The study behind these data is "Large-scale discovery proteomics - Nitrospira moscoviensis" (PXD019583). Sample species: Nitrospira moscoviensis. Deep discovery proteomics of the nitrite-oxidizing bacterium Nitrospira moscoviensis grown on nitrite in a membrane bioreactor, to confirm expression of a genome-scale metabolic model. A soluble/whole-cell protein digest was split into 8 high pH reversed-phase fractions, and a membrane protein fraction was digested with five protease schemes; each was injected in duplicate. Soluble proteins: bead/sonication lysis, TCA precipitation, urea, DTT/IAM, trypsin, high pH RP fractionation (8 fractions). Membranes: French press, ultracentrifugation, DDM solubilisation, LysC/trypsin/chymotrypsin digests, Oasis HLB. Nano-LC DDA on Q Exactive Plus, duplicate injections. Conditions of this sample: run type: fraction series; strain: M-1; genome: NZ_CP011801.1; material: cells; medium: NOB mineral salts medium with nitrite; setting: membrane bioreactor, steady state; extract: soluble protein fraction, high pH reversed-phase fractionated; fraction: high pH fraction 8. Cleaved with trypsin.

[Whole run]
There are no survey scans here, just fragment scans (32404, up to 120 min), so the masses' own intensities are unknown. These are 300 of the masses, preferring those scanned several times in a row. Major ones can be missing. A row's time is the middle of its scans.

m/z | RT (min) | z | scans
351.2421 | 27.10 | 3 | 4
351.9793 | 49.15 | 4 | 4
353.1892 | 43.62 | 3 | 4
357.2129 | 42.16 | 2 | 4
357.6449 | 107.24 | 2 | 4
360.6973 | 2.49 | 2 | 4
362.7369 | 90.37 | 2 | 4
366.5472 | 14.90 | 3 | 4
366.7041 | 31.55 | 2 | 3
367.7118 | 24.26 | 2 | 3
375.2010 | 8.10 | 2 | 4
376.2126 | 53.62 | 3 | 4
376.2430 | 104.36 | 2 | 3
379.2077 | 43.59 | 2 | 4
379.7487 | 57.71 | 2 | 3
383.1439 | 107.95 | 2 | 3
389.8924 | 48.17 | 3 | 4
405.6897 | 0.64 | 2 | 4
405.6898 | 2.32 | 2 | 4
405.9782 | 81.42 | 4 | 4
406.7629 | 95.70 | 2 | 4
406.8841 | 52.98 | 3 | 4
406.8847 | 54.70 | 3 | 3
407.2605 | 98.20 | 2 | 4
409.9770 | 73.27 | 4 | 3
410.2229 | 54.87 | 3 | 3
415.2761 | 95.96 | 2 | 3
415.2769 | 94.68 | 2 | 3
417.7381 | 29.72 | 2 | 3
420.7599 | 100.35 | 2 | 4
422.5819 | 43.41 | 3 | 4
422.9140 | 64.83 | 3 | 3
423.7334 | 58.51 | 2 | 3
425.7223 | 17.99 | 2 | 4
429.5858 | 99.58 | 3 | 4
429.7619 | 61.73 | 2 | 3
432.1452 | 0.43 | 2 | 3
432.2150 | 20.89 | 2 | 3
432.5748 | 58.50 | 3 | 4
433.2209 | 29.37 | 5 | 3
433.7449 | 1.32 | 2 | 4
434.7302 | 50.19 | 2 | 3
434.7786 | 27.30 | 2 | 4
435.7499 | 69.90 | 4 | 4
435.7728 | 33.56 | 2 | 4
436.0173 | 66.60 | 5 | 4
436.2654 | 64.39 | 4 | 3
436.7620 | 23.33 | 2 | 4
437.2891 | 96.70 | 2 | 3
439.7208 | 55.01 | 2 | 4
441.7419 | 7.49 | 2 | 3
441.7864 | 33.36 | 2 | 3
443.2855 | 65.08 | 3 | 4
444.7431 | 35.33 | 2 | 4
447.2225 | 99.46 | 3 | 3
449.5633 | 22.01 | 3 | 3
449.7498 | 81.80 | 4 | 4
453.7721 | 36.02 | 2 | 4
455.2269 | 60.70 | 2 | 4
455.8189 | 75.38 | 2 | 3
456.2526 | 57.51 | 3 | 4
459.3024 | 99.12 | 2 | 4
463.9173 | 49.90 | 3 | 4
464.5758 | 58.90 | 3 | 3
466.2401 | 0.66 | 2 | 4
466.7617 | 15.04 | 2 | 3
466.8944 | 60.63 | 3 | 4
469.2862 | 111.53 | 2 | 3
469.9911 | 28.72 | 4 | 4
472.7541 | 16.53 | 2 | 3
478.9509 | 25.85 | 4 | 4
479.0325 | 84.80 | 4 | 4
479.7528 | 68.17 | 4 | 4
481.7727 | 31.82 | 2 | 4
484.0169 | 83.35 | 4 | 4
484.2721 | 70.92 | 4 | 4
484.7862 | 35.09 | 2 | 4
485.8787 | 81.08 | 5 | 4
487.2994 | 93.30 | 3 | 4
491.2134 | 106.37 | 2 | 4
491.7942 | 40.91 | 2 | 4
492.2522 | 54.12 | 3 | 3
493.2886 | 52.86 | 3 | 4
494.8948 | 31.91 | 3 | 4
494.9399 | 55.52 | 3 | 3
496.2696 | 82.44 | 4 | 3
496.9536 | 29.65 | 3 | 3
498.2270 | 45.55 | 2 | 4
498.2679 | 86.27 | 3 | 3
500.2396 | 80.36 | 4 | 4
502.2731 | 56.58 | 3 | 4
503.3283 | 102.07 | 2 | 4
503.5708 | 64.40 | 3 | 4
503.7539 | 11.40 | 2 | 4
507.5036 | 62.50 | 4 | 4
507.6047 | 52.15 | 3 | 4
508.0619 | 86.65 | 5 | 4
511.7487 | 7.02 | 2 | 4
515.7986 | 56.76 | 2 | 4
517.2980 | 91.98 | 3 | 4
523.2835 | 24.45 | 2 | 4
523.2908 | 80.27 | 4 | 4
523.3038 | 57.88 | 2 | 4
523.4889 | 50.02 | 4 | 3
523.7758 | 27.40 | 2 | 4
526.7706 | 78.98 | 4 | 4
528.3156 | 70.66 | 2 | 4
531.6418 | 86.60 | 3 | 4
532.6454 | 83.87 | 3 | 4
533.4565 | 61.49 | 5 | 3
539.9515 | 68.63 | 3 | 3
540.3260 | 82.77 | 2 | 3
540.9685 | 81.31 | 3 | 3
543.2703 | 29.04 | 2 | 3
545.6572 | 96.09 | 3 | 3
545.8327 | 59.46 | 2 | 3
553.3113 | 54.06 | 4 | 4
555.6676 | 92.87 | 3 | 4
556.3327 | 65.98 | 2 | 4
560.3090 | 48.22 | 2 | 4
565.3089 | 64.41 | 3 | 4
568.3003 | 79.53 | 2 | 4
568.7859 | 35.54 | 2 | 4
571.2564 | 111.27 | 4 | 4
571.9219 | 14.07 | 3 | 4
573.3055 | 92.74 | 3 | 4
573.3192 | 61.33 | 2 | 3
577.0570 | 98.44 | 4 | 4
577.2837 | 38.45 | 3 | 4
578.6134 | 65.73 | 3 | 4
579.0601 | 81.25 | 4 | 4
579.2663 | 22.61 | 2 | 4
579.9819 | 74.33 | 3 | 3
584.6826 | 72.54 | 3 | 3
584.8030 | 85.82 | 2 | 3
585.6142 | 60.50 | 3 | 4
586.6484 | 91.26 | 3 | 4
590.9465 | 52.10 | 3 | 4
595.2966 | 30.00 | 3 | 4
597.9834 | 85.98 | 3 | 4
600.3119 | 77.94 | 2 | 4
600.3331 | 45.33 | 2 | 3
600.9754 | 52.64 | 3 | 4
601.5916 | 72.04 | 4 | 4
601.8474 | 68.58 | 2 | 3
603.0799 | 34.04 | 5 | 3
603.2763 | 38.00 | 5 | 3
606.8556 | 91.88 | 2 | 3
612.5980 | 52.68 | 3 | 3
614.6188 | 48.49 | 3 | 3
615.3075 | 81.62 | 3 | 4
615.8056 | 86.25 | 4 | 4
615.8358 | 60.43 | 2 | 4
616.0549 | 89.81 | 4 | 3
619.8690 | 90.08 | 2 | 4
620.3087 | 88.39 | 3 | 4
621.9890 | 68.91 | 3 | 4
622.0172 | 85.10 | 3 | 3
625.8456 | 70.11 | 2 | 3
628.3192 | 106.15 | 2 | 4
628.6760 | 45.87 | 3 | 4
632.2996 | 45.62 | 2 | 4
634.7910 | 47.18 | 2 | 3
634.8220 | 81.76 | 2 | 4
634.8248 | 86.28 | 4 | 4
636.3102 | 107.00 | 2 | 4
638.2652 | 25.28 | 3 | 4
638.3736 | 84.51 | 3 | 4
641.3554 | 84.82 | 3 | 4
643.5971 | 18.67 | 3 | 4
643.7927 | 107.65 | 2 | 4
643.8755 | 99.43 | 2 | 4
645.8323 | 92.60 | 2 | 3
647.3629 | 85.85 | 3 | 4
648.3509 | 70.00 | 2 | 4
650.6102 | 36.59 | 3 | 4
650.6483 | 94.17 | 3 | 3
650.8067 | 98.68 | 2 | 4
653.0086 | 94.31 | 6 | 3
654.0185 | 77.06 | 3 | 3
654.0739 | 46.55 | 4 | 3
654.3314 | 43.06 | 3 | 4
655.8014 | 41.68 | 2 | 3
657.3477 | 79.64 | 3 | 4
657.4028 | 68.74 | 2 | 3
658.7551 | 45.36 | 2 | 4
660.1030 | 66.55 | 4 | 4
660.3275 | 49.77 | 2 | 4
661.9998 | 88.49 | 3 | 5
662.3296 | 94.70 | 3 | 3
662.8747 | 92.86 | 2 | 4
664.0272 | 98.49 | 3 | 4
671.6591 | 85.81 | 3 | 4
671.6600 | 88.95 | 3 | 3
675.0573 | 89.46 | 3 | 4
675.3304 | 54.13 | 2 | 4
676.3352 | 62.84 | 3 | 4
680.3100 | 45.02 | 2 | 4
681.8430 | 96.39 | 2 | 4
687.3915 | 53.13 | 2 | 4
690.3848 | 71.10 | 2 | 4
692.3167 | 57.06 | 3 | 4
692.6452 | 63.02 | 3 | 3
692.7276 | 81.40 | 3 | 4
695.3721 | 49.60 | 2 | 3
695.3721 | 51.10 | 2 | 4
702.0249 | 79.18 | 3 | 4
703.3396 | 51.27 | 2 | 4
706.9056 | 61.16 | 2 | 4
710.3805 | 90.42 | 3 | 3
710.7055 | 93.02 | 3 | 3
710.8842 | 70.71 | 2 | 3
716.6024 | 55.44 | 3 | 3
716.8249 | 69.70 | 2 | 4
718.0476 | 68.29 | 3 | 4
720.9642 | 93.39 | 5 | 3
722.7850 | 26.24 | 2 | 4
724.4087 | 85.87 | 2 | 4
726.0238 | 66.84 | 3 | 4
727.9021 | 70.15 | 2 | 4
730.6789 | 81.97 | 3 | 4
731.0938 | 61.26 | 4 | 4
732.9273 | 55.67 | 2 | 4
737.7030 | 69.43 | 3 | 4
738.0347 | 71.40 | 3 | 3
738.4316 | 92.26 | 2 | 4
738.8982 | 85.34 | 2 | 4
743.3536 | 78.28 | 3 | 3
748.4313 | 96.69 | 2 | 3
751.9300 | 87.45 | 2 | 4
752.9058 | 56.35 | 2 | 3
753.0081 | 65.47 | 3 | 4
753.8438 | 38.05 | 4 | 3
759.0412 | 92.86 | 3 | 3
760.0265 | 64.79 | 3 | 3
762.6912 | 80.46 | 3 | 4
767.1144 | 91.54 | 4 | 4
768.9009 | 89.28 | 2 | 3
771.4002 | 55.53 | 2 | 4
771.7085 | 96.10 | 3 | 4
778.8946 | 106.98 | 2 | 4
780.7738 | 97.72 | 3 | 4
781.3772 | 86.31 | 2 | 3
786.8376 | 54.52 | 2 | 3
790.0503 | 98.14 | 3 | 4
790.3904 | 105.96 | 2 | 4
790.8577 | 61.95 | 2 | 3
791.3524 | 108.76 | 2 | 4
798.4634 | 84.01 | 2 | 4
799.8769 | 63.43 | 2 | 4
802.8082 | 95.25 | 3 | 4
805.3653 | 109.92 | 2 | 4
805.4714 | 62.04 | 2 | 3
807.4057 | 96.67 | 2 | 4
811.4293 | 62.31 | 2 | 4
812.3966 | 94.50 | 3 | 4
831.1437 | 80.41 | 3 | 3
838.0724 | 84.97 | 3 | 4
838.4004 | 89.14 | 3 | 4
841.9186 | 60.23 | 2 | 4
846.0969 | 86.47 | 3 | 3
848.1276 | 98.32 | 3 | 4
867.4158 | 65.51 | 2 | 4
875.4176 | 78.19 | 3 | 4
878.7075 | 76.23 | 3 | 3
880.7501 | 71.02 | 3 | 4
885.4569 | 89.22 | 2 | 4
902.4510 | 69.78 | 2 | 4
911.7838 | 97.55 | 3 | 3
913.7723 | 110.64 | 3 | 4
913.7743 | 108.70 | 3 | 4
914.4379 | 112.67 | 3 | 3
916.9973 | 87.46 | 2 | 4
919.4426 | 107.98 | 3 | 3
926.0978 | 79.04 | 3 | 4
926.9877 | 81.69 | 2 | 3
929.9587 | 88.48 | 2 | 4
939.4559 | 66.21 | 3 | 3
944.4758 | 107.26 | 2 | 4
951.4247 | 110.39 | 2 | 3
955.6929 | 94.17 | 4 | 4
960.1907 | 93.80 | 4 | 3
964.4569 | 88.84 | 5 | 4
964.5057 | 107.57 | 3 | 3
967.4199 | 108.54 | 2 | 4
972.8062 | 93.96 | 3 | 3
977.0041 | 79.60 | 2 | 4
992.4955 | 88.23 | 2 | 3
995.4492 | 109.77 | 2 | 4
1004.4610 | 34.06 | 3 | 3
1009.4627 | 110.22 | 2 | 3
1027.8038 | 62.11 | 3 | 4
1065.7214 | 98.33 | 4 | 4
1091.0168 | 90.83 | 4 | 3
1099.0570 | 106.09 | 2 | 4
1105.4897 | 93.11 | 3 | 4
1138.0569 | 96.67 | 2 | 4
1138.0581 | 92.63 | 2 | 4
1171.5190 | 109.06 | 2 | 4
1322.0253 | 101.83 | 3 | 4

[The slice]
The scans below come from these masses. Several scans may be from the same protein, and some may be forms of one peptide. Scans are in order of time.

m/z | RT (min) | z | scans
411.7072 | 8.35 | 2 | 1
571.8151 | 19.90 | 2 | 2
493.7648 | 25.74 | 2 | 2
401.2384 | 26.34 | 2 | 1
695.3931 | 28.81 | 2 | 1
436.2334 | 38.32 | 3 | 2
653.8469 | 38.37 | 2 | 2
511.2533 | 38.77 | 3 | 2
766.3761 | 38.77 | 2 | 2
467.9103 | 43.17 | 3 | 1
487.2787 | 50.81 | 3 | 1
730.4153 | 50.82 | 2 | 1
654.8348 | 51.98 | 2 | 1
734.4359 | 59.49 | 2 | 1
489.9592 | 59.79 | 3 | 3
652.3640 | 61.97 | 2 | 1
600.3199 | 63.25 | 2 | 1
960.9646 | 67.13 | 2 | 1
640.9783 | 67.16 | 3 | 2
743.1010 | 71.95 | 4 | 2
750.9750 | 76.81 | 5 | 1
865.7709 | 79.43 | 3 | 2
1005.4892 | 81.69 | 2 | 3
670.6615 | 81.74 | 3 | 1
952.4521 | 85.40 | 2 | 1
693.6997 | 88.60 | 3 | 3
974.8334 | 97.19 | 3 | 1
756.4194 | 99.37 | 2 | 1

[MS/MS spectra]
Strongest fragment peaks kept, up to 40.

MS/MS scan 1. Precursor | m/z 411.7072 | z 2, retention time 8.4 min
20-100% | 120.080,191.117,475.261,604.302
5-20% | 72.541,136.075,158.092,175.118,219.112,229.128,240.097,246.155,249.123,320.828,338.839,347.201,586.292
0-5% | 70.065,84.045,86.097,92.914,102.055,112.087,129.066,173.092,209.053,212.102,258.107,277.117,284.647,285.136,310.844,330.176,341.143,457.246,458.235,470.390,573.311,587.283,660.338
Fragment ions: imm(E-H2O) = 84.045 | imm(E) = 102.055 | imm(R-NH3) = 112.087 | imm(F) = 120.080 | y1-NH3 = 158.092 | int TA = 173.092 | y1 = 175.118 | a2 = 191.117 | b2 = 219.112 | y2-NH3 = 229.128 | int EQ-H2O = 240.097 | y2 = 246.155 | int FE-CO = 249.123 | int EQ = 258.107 | int FE = 277.117 | y3-NH3 = 330.176 | y3 = 347.201 | y4-H2O = 457.246 | y4-NH3 = 458.235 | y4 = 475.261 | y5-H2O = 586.292 | y5 = 604.302
Candidates, best first:
  AFEQTAR	99%

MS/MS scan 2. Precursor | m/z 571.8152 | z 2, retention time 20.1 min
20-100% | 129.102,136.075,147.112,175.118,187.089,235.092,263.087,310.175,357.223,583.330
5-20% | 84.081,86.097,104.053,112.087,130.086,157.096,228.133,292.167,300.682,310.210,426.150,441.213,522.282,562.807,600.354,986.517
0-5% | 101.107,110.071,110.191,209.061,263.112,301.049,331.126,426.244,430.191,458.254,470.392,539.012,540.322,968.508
Fragment ions: imm(L/I) = 86.097 | imm(R-NH3) = 112.087 | a2 = 129.102 | b2 = 157.096 | y1 = 175.118 | b3 = 228.133 | y5-NH3^2 = 292.167 | y5^2 = 300.682 | y6^2 = 357.223 | int PATR = 426.244 | b5 = 430.191 | y8^2 = 458.254 | y10^2 = 522.282 | p-H2O^2 = 562.807 | y5-NH3 = 583.330 | y5 = 600.354 | b10 = 968.508
Candidates, best first:
  VGASDLPATRR	99%

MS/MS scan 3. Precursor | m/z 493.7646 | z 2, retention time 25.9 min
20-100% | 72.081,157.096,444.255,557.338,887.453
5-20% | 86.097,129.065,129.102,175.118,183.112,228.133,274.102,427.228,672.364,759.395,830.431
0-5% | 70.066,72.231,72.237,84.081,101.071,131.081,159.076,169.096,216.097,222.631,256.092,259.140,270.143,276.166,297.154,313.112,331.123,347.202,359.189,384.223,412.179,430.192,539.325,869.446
Compared with scan 2, the neutral mass is about 156.10 Da lighter. The peaks in common include that scan's b2, b3, b5 and y1. Shifted by that mass: scan 2's y5 to 444.255 (y4 here).
Fragment ions: imm(P) = 70.066 | imm(V) = 72.081 | imm(L/I) = 86.097 | int GA-CO = 101.071 | int GA = 129.065 | a2 = 129.102 | int AS-CO = 131.081 | b2 = 157.096 | int AS = 159.076 | int PA = 169.096 | y1 = 175.118 | int GAS = 216.097 | b3 = 228.133 | int ASD-H2O = 256.092 | y2-NH3 = 259.140 | int PAT = 270.143 | int ASD = 274.102 | y2 = 276.166 | b4-H2O = 297.154 | int GASD = 331.123 | y3 = 347.202 | b5-H2O = 412.179 | y4-NH3 = 427.228 | b5 = 430.192 | y4 = 444.255 | y5-H2O = 539.325 | y5 = 557.338 | y6 = 672.364 | y7 = 759.395 | y8 = 830.431 | y9-H2O = 869.446 | y9 = 887.453
Candidates, best first:
  VGASDLPATR	99%

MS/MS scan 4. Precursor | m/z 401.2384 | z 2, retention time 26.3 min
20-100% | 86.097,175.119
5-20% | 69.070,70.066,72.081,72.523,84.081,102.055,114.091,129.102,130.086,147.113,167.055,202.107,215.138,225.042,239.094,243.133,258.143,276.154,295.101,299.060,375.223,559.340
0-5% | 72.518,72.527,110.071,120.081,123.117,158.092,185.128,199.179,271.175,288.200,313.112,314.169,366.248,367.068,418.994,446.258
Fragment ions: imm(V) = 72.081 | imm(K-NH3) = 84.081 | imm(L/I) = 86.097 | imm(E) = 102.055 | y1-H2O = 129.102 | y1-NH3 = 130.086 | y1 = 147.113 | int IA = 185.128 | a2 = 215.138 | b2 = 243.133 | y2-H2O = 258.143 | y2 = 276.154 | int EIA = 314.169 | y3 = 375.223 | y4 = 446.258 | y5 = 559.340
Candidates, best first:
  IEIAVEK	99%

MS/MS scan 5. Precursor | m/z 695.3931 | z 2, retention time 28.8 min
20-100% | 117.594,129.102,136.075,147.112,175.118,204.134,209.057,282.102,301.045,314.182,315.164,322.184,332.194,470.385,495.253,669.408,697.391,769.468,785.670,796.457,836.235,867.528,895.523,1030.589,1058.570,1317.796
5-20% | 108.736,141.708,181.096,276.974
Fragment ions: y1-H2O = 129.102 | imm(Y) = 136.075 | y1 = 147.112 | y2 = 204.134 | y3-H2O = 314.182 | y3-NH3 = 315.164 | y3 = 332.194 | y4 = 495.253 | b6 = 697.391 | b7 = 796.457 | b8 = 895.523
Candidates, best first:
  VIRDNVVVYQGK	99%

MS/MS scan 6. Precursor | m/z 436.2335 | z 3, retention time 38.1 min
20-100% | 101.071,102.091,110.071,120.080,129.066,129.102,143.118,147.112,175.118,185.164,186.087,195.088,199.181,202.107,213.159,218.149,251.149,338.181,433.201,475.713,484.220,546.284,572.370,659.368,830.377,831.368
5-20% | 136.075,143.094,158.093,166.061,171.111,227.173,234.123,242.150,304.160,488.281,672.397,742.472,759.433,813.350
Fragment ions: imm(H) = 110.071 | imm(F) = 120.080 | imm(Y) = 136.075 | y1-NH3 = 158.093 | y1 = 175.118 | int HG = 195.088 | a2 = 199.181 | b2 = 227.173 | int IH = 251.149 | y2 = 338.181 | y8^2 = 484.220 | y7-NH3 = 813.350 | y7 = 830.377
Candidates, best first:
  LIIHGSNSFYR	99%

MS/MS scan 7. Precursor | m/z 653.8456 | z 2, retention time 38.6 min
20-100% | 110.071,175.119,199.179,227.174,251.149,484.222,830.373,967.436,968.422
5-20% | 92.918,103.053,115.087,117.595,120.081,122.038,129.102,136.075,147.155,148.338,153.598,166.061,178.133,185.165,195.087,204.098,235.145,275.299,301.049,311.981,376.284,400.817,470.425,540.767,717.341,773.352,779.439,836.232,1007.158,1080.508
The same neutral mass as scan 6, at another charge and at about the same time. Recurring here: scan 6's b2, y1, y7 and y8^2.
Fragment ions: imm(H) = 110.071 | imm(F) = 120.081 | imm(Y) = 136.075 | y1 = 175.119 | int HG = 195.087 | a2 = 199.179 | b2 = 227.174 | int IH = 251.149 | y8^2 = 484.222 | y9^2 = 540.767 | y6 = 773.352 | y7 = 830.373 | y8 = 967.436 | y9 = 1080.508
Candidates, best first:
  LIIHGSNSFYR	99%

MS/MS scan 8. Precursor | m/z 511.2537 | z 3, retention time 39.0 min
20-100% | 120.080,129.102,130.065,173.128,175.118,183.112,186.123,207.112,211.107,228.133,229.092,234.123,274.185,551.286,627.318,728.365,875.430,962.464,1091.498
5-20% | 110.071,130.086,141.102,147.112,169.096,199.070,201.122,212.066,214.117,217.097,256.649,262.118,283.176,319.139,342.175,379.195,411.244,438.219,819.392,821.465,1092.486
Fragment ions: imm(H) = 110.071 | imm(F) = 120.080 | y1 = 175.118 | int NV-CO = 186.123 | b2-NH3 = 211.107 | int NV = 214.117 | b2 = 228.133 | int NN = 229.092 | y4^2 = 256.649 | y2 = 274.185 | b3 = 342.175 | y3 = 411.244 | y7^2 = 438.219 | y5 = 627.318 | y6 = 728.365 | y7 = 875.430 | y8 = 962.464 | y9 = 1091.498
Candidates, best first:
  LNNVESFTDTHVR	99%

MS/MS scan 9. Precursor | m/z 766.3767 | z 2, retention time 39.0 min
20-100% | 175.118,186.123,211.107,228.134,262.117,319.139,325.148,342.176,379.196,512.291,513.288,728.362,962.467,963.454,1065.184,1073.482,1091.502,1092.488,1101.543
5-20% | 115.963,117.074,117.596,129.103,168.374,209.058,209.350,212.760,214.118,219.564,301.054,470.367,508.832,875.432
Same neutral mass as scan 8, in a different charge state and at about the same time. The peaks in common include that scan's b2, b3, y1, y6, y7, y8 and y9.
Fragment ions: y1 = 175.118 | int NV-CO = 186.123 | b2-NH3 = 211.107 | int NV = 214.118 | b2 = 228.134 | b3-NH3 = 325.148 | b3 = 342.176 | y4 = 512.291 | y6 = 728.362 | y7 = 875.432 | y8 = 962.467 | y9-H2O = 1073.482 | y9 = 1091.502
Candidates, best first:
  LNNVESFTDTHVR	99%

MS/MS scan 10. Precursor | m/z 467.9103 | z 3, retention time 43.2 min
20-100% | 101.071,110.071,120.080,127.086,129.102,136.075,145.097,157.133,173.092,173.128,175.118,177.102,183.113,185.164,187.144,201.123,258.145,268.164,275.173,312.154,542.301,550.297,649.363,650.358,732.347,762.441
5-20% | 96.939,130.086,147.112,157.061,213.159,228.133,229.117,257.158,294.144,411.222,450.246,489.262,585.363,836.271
Fragment ions: imm(Q) = 101.071 | y1-H2O = 129.102 | y1-NH3 = 130.086 | y1 = 147.112 | a2 = 201.123 | b2 = 229.117 | y2-H2O = 257.158 | y2-NH3 = 258.145 | y2 = 275.173 | b3-H2O = 312.154 | b4-H2O = 411.222 | y4 = 489.262 | y7 = 732.347
Candidates, best first:
  EVTVQLGDADVQK	90%

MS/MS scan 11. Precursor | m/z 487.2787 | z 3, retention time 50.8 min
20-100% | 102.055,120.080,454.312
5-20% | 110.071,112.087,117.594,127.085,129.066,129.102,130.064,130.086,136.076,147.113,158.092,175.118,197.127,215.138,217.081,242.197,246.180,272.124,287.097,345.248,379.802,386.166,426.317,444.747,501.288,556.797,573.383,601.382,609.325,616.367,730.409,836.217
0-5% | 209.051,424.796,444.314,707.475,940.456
Fragment ions: imm(E) = 102.055 | imm(R-NH3) = 112.087 | imm(F) = 120.080 | b2-NH3^2 = 127.085 | y1-H2O = 129.102 | y1-NH3 = 130.086 | y1 = 147.113 | a2 = 242.197 | y2 = 246.180 | int GDV = 272.124 | int NGD = 287.097 | y3 = 345.248 | int NGDV = 386.166 | a4 = 426.317 | y4 = 444.314 | b4 = 454.312 | a5 = 573.383 | b5 = 601.382 | y6 = 616.367 | y7 = 730.409
Candidates, best first:
  RIIAFENGDVVVK	99%

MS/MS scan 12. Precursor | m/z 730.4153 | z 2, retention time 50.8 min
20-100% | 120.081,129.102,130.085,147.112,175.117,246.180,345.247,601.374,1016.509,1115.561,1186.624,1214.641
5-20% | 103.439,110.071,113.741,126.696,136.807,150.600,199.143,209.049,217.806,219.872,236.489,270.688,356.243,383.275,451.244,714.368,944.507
The same neutral mass as scan 11, at another charge and at about the same time. Shared peaks include that scan's b5, y1, y2 and y3.
Fragment ions: imm(F) = 120.081 | y1-H2O = 129.102 | y1-NH3 = 130.085 | y1 = 147.112 | int VV = 199.143 | y2 = 246.180 | y3 = 345.247 | b3 = 383.275 | b8^2 = 451.244 | b5 = 601.374 | b9 = 1016.509 | b11 = 1214.641
Candidates, best first:
  RIIAFENGDVVVK	99%

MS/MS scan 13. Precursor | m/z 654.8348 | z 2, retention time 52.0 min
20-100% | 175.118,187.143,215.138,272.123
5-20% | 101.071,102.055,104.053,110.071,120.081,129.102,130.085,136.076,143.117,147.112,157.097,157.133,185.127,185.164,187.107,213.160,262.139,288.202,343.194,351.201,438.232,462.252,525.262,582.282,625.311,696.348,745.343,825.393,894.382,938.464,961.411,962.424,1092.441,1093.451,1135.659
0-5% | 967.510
Fragment ions: imm(E) = 102.055 | a2 = 129.102 | y1-NH3 = 130.085 | imm(Y) = 136.076 | y1 = 147.112 | b2 = 157.097 | y2 = 262.139 | b3 = 272.123 | y3-H2O = 343.194 | y4 = 462.252 | y5 = 625.311 | y6 = 696.348 | y7 = 825.393 | y8 = 938.464
Candidates, best first:
  VGDVIEAYTVDK	99%
Probably co-isolated: TLMSEYGSSGFK (2+, m/z 653.80): b2 = 215.138 | y3 = 351.201 | y4 = 438.232 | y5 = 525.262 | y6 = 582.282 | y7 = 745.343

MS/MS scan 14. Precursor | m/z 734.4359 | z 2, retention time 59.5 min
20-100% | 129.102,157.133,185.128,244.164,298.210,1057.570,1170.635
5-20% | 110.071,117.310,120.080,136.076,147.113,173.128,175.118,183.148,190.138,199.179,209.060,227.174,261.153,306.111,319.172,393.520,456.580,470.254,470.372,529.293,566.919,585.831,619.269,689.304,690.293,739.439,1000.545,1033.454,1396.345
Fragment ions: imm(F) = 120.080 | y1-H2O = 129.102 | y1 = 147.113 | a2 = 157.133 | b2 = 185.128 | int II-CO = 199.179 | int II = 227.174 | y2 = 244.164 | b3 = 298.210 | y4 = 470.254 | y9^2 = 529.293 | y10^2 = 585.831 | y6 = 739.439 | y8 = 1000.545 | y9 = 1057.570 | y10 = 1170.635
Candidates, best first:
  AIIIGFNIRPEPK	99%

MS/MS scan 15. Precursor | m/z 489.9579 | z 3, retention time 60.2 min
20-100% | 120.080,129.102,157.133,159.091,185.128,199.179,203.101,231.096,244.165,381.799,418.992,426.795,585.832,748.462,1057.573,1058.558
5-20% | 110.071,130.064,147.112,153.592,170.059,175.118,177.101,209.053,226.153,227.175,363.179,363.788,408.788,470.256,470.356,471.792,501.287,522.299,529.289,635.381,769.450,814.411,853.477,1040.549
The same neutral mass as scan 14, at another charge. Shared peaks include that scan's b2, y1, y2, y4, y9, y9^2 and y10^2.
Fragment ions: imm(F) = 120.080 | y1-H2O = 129.102 | y1 = 147.112 | a2 = 157.133 | b2 = 185.128 | y2-H2O = 226.153 | y2 = 244.165 | y4 = 470.256 | y9^2 = 529.289 | y10^2 = 585.832 | y7 = 853.477 | y9-NH3 = 1040.549 | y9 = 1057.573
Candidates, best first:
  AIIIGFNIRPEPK	99%

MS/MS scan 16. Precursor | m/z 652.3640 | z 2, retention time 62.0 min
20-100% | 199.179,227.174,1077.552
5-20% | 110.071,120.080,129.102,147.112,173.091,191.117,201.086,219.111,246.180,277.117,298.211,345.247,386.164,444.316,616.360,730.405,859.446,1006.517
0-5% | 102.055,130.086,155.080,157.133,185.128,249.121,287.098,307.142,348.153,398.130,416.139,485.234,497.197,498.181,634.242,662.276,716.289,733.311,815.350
Relative to scan 11, the neutral mass is about 156.10 Da lighter. Shared peaks include that scan's y1, y2, y3, y4, y6 and y7. Moved by the same mass: that scan's b4 to 298.211 (b3 here).
Fragment ions: imm(E) = 102.055 | imm(F) = 120.080 | y1-H2O = 129.102 | y1-NH3 = 130.086 | y1 = 147.112 | int IA-CO = 157.133 | int IA = 185.128 | int AF-CO = 191.117 | a2 = 199.179 | int AF = 219.111 | b2 = 227.174 | y2 = 246.180 | int FE-CO = 249.121 | int FE = 277.117 | int NGD = 287.098 | b3 = 298.211 | y3 = 345.247 | int AFE = 348.153 | int NGDV = 386.164 | int ENGD = 416.139 | y4 = 444.316 | y6 = 616.360 | y7 = 730.405 | y8 = 859.446 | y9 = 1006.517 | y10 = 1077.552
Candidates, best first:
  IIAFENGDVVVK	99%

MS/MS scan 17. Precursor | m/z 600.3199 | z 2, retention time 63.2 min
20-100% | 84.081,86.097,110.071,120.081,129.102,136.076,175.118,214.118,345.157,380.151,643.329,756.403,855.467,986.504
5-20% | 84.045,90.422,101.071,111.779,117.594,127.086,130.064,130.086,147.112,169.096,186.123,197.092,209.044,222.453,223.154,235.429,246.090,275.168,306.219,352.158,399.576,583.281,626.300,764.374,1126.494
Fragment ions: imm(Q-NH3) = 84.045 | imm(L/I) = 86.097 | imm(Q) = 101.071 | y1 = 175.118 | a2 = 186.123 | b2-NH3 = 197.092 | b2 = 214.118 | int NM = 246.090 | b3 = 345.157 | y5-NH3 = 626.300 | y5 = 643.329
Candidates, best first:
  VNMVLPGWQR	99%

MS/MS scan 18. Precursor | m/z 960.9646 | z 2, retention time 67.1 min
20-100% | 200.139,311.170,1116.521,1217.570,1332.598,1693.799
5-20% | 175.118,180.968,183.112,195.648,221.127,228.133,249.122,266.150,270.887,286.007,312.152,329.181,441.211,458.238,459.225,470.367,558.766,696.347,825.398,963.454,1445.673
Fragment ions: y1 = 175.118 | a2 = 200.139 | int TF-CO = 221.127 | b2 = 228.133 | int TF = 249.122 | b3-H2O = 311.170 | b3-NH3 = 312.152 | b3 = 329.181 | b4-H2O = 458.238 | b4-NH3 = 459.225 | y10^2 = 558.766 | y6 = 696.347 | y7 = 825.398 | y10 = 1116.521 | y11 = 1217.570 | y12 = 1332.598 | y13 = 1445.673 | y15 = 1693.799
Candidates, best first:
  QVTFLDTPGHEAFTAMR	99%

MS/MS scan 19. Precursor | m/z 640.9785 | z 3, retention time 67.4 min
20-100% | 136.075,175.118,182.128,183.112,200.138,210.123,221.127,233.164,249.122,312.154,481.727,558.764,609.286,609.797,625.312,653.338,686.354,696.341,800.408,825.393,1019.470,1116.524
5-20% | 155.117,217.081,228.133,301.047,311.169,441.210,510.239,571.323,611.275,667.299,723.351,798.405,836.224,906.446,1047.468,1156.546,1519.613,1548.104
The same neutral mass as scan 18, at another charge and at about the same time. Shared peaks include scan 18's b2, y1, y6, y7, y10 and y10^2.
Fragment ions: y1 = 175.118 | a2 = 200.138 | b2-H2O = 210.123 | int DT = 217.081 | int TF-CO = 221.127 | b2 = 228.133 | int TF = 249.122 | b3-H2O = 311.169 | b3-NH3 = 312.154 | y8^2 = 481.727 | y9^2 = 510.239 | y10^2 = 558.764 | b5-H2O = 571.323 | y11^2 = 609.286 | y5 = 625.312 | b6-H2O = 686.354 | y6 = 696.341 | y13^2 = 723.351 | y7 = 825.393 | y9 = 1019.470 | y10 = 1116.524
Candidates, best first:
  QVTFLDTPGHEAFTAMR	99%

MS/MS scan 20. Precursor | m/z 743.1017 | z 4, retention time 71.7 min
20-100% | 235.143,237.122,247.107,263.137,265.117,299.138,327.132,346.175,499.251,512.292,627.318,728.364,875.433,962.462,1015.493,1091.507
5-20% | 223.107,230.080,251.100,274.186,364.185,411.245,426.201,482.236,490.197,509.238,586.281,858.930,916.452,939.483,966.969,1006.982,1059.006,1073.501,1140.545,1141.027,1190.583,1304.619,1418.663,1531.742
Against scan 8, the neutral mass is about 1437.64 Da heavier. Shared peaks include scan 8's y2, y3, y5, y6, y7, y8 and y9.
Fragment ions: int YS-CO = 223.107 | int VY-CO = 235.143 | a2 = 237.122 | b2-H2O = 247.107 | int YS = 251.100 | int VY = 263.137 | b2 = 265.117 | y2 = 274.186 | int YY-CO = 299.138 | int YY = 327.132 | b3-H2O = 346.175 | b3 = 364.185 | y3 = 411.245 | int VYY = 426.201 | int YYY = 490.197 | int PTDGK = 499.251 | b4-H2O = 509.238 | y4 = 512.292 | y5 = 627.318 | y6 = 728.364 | y15^2 = 858.930 | y7 = 875.433 | y16^2 = 916.452 | y8 = 962.462 | y17^2 = 966.969 | y18-NH3^2 = 1006.982 | y18^2 = 1015.493 | y19^2 = 1059.006 | y9-H2O = 1073.501 | y9 = 1091.507 | y20^2 = 1140.545 | y10 = 1190.583 | y11 = 1304.619 | y12 = 1418.663 | y13 = 1531.742
Candidates, best first:
  YTVYYYSPTDGKLNNVESFTDTHVR	99%

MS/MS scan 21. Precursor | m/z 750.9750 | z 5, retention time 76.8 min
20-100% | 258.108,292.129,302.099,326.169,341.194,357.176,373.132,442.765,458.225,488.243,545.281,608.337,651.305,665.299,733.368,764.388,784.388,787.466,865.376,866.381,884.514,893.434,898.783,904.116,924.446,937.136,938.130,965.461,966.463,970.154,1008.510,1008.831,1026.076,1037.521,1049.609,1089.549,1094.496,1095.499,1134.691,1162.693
Fragment ions: b3 = 258.108 | y3 = 341.194 | b4 = 373.132 | y9-H2O^2 = 488.243 | y25^3 = 904.116 | b9-NH3 = 924.446 | y26^3 = 937.136 | y27^3 = 970.154 | y28^3 = 1008.510
Candidates, best first:
  AGEDLLQDVVDTGGEERPEPRPPVVTIMGHVDHGK as its M+1 isotope	60%
  other	40%

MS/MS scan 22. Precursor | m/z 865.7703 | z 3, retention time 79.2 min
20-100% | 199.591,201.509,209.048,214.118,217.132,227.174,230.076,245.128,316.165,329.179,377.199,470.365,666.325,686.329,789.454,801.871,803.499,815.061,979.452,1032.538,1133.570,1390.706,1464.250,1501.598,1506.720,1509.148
Fragment ions: b3 = 316.165 | int TIN = 329.179 | y7 = 789.454 | y9 = 1032.538 | y10 = 1133.570 | y13 = 1390.706
Candidates, best first:
  APFAFTINVEDSAVTQDGKNLTTR	60%
  other	40%

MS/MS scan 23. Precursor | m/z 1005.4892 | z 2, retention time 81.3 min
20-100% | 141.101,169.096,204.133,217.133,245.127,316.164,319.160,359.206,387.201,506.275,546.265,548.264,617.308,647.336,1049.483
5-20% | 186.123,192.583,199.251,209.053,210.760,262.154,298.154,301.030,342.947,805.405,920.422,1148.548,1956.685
Fragment ions: a2 = 141.101 | b2 = 169.096 | y2-H2O = 186.123 | y2 = 204.133 | int PF-CO = 217.133 | int PF = 245.127 | b3-H2O = 298.154 | b3 = 316.164 | y3 = 319.160 | a4 = 359.206 | b4 = 387.201 | y5 = 548.264 | b6-H2O = 617.308 | y6 = 647.336 | y8 = 805.405 | y9 = 920.422 | y10 = 1049.483 | y11 = 1148.548
Candidates, best first:
  APFAFTINVEDSAVTQDGK	99%

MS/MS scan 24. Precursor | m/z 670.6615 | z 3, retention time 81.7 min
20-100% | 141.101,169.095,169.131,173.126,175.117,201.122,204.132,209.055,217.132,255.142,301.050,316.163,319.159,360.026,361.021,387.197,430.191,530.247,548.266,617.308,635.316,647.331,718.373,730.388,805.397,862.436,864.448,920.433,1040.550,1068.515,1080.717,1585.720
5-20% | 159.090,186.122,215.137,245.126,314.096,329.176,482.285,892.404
The same neutral mass as scan 23, in a different charge state and at about the same time. The peaks in common include scan 23's b3, b4, y2, y3, y5, y6, y8 and y9.
Fragment ions: a2 = 141.101 | b2 = 169.095 | int VT-CO = 173.126 | y2-H2O = 186.122 | int VT = 201.122 | y2 = 204.132 | int TI = 215.137 | int PF-CO = 217.132 | int PF = 245.126 | b3 = 316.163 | y3 = 319.159 | b4 = 387.197 | y4-NH3 = 430.191 | y5-H2O = 530.247 | y5 = 548.266 | b6-H2O = 617.308 | b6 = 635.316 | y6 = 647.331 | y7 = 718.373 | b7-H2O = 730.388 | y8 = 805.397 | b8 = 862.436 | y9 = 920.433
Candidates, best first:
  APFAFTINVEDSAVTQDGK	99%

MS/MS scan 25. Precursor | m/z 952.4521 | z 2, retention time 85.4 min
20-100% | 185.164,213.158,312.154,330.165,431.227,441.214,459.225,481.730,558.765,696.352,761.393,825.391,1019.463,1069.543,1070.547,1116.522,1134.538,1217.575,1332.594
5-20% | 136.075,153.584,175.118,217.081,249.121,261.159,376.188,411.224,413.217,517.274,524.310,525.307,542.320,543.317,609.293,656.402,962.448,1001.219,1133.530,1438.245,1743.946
Relative to scan 19, this peptide measures about 17.02 Da lighter. Shared peaks include scan 19's y1, y6, y7, y8^2, y9, y10, y10^2 and y11^2.
Fragment ions: y1 = 175.118 | int DT = 217.081 | int TF = 249.121 | int FL = 261.159 | b3 = 312.154 | int LDT = 330.165 | int FLD = 376.188 | a4 = 431.227 | b4-H2O = 441.214 | b4 = 459.225 | y8^2 = 481.730 | y10^2 = 558.765 | y11^2 = 609.293 | y6 = 696.352 | y7 = 825.391 | y8 = 962.448 | y9 = 1019.463 | y10 = 1116.522 | y11 = 1217.575 | y12 = 1332.594
Candidates, best first:
  (pyro)-QVTFLDTPGHEAFTAMR	99%

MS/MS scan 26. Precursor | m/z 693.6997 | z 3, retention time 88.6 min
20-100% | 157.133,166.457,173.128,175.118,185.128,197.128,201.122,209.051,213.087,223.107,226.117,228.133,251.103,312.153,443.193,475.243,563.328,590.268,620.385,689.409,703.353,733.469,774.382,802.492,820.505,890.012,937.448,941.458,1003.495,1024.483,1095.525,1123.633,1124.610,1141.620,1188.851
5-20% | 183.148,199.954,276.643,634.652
Fragment ions: no assignments
Candidates, best first: none found

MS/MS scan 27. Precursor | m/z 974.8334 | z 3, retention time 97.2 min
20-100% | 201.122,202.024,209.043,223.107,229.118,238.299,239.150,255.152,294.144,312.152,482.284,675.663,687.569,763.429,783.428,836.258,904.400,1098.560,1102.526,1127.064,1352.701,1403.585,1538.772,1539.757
Fragment ions: a2 = 201.122 | b2 = 229.118 | b3-H2O = 312.152 | y4 = 482.284 | y7 = 783.428 | b20^2 = 1098.560 | y12 = 1352.701 | y13 = 1538.772
Candidates, best first:
  EVTVQLGDADVQKWAQEQLGMIAVHR as its M+1 isotope	50%
  EVTVQLGDADVQ(deam)KWAQEQLGMIAVHR	10%
  other	40%

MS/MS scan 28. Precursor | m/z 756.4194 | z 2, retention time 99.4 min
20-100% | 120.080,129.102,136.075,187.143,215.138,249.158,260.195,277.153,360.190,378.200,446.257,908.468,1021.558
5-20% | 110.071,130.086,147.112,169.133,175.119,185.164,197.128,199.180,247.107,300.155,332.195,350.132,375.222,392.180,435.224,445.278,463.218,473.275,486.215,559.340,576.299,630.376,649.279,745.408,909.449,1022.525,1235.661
Fragment ions: y1-H2O = 129.102 | y1-NH3 = 130.086 | imm(Y) = 136.075 | y1 = 147.112 | int TI-CO = 187.143 | int TI-H2O = 197.128 | int TI = 215.138 | a2 = 249.158 | y2 = 260.195 | b2 = 277.153 | int DAI = 300.155 | int YDA = 350.132 | b3-H2O = 360.190 | y3 = 375.222 | b3 = 378.200 | int IYD = 392.180 | y4 = 446.257 | int IYDA = 463.218 | b4-H2O = 473.275 | y5 = 559.340 | y6 = 630.376 | y7 = 745.408 | y8 = 908.468 | y9 = 1021.558
Candidates, best first:
  LYTIIYDAIADIK	99%

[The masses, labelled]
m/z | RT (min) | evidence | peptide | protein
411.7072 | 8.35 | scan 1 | AFEQTAR | DUF3386 family protein (A0A0K2GCX5)
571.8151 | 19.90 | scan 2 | VGASDLPATRR | DUF3386 family protein (A0A0K2GCX5)
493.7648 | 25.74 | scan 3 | VGASDLPATR | DUF3386 family protein (A0A0K2GCX5)
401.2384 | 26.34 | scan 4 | IEIAVEK | infB
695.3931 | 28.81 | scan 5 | VIRDNVVVYQGK | infB
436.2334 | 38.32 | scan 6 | LIIHGSNSFYR | DUF3386 family protein (A0A0K2GCX5)
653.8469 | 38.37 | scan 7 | LIIHGSNSFYR | DUF3386 family protein (A0A0K2GCX5)
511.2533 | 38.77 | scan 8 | LNNVESFTDTHVR | DUF3386 family protein (A0A0K2GCX5)
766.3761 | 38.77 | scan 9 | LNNVESFTDTHVR | DUF3386 family protein (A0A0K2GCX5)
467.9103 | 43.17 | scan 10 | EVTVQLGDADVQK | DUF3386 family protein (A0A0K2GCX5)
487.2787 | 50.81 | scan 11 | RIIAFENGDVVVK | DUF3386 family protein (A0A0K2GCX5)
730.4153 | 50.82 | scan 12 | RIIAFENGDVVVK | DUF3386 family protein (A0A0K2GCX5)
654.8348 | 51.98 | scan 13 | VGDVIEAYTVDK | infB
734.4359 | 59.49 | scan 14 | AIIIGFNIRPEPK | infB
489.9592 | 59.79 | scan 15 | AIIIGFNIRPEPK | infB
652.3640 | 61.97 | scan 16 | IIAFENGDVVVK | DUF3386 family protein (A0A0K2GCX5)
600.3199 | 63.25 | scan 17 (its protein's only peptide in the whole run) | VNMVLPGWQR | fabG (rests on one peptide)
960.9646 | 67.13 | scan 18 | QVTFLDTPGHEAFTAMR | infB
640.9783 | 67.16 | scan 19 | QVTFLDTPGHEAFTAMR | infB
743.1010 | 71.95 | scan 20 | YTVYYYSPTDGKLNNVESFTDTHVR | DUF3386 family protein (A0A0K2GCX5)
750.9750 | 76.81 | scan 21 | AGEDLLQDVVDTGGEERPEPRPPVVTIMGHVDHGK as its M+1 isotope (uncertain) | infB, if the peptide is right
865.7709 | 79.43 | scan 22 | APFAFTINVEDSAVTQDGKNLTTR (uncertain) | DUF3386 family protein (A0A0K2GCX5), if the peptide is right
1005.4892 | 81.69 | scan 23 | APFAFTINVEDSAVTQDGK | DUF3386 family protein (A0A0K2GCX5)
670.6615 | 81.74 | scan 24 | APFAFTINVEDSAVTQDGK | DUF3386 family protein (A0A0K2GCX5)
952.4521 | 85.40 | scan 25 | (pyro)-QVTFLDTPGHEAFTAMR | infB
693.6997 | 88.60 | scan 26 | unknown | -
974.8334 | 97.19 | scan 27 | EVTVQLGDADVQKWAQEQLGMIAVHR as its M+1 isotope (only a guess) | DUF3386 family protein (A0A0K2GCX5), if the peptide is right
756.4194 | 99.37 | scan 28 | LYTIIYDAIADIK | infB

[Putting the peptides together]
- Scans 1, 2, 3, 6, 7, 8, 9, 10, 11, 12, 16, 20, 23 and 24: 10 peptides of DUF3386 family protein (NITMOv2_2388, A0A0K2GCX5). These scans cover residues 24-30, 62-74, 114-124, 143-161 and 167-214 of its 224 residues. Scans 22 and 27 may belong here too.
- Scans 4, 5, 13, 14, 15, 18, 19, 25 and 28: 6 peptides of Translation initiation factor IF-2 (infB, A0A0K2GJQ7). These scans cover residues 311-317, 387-403, 689-701, 715-727, 779-790 and 822-833 of its 838 residues. Scan 21 may belong here too.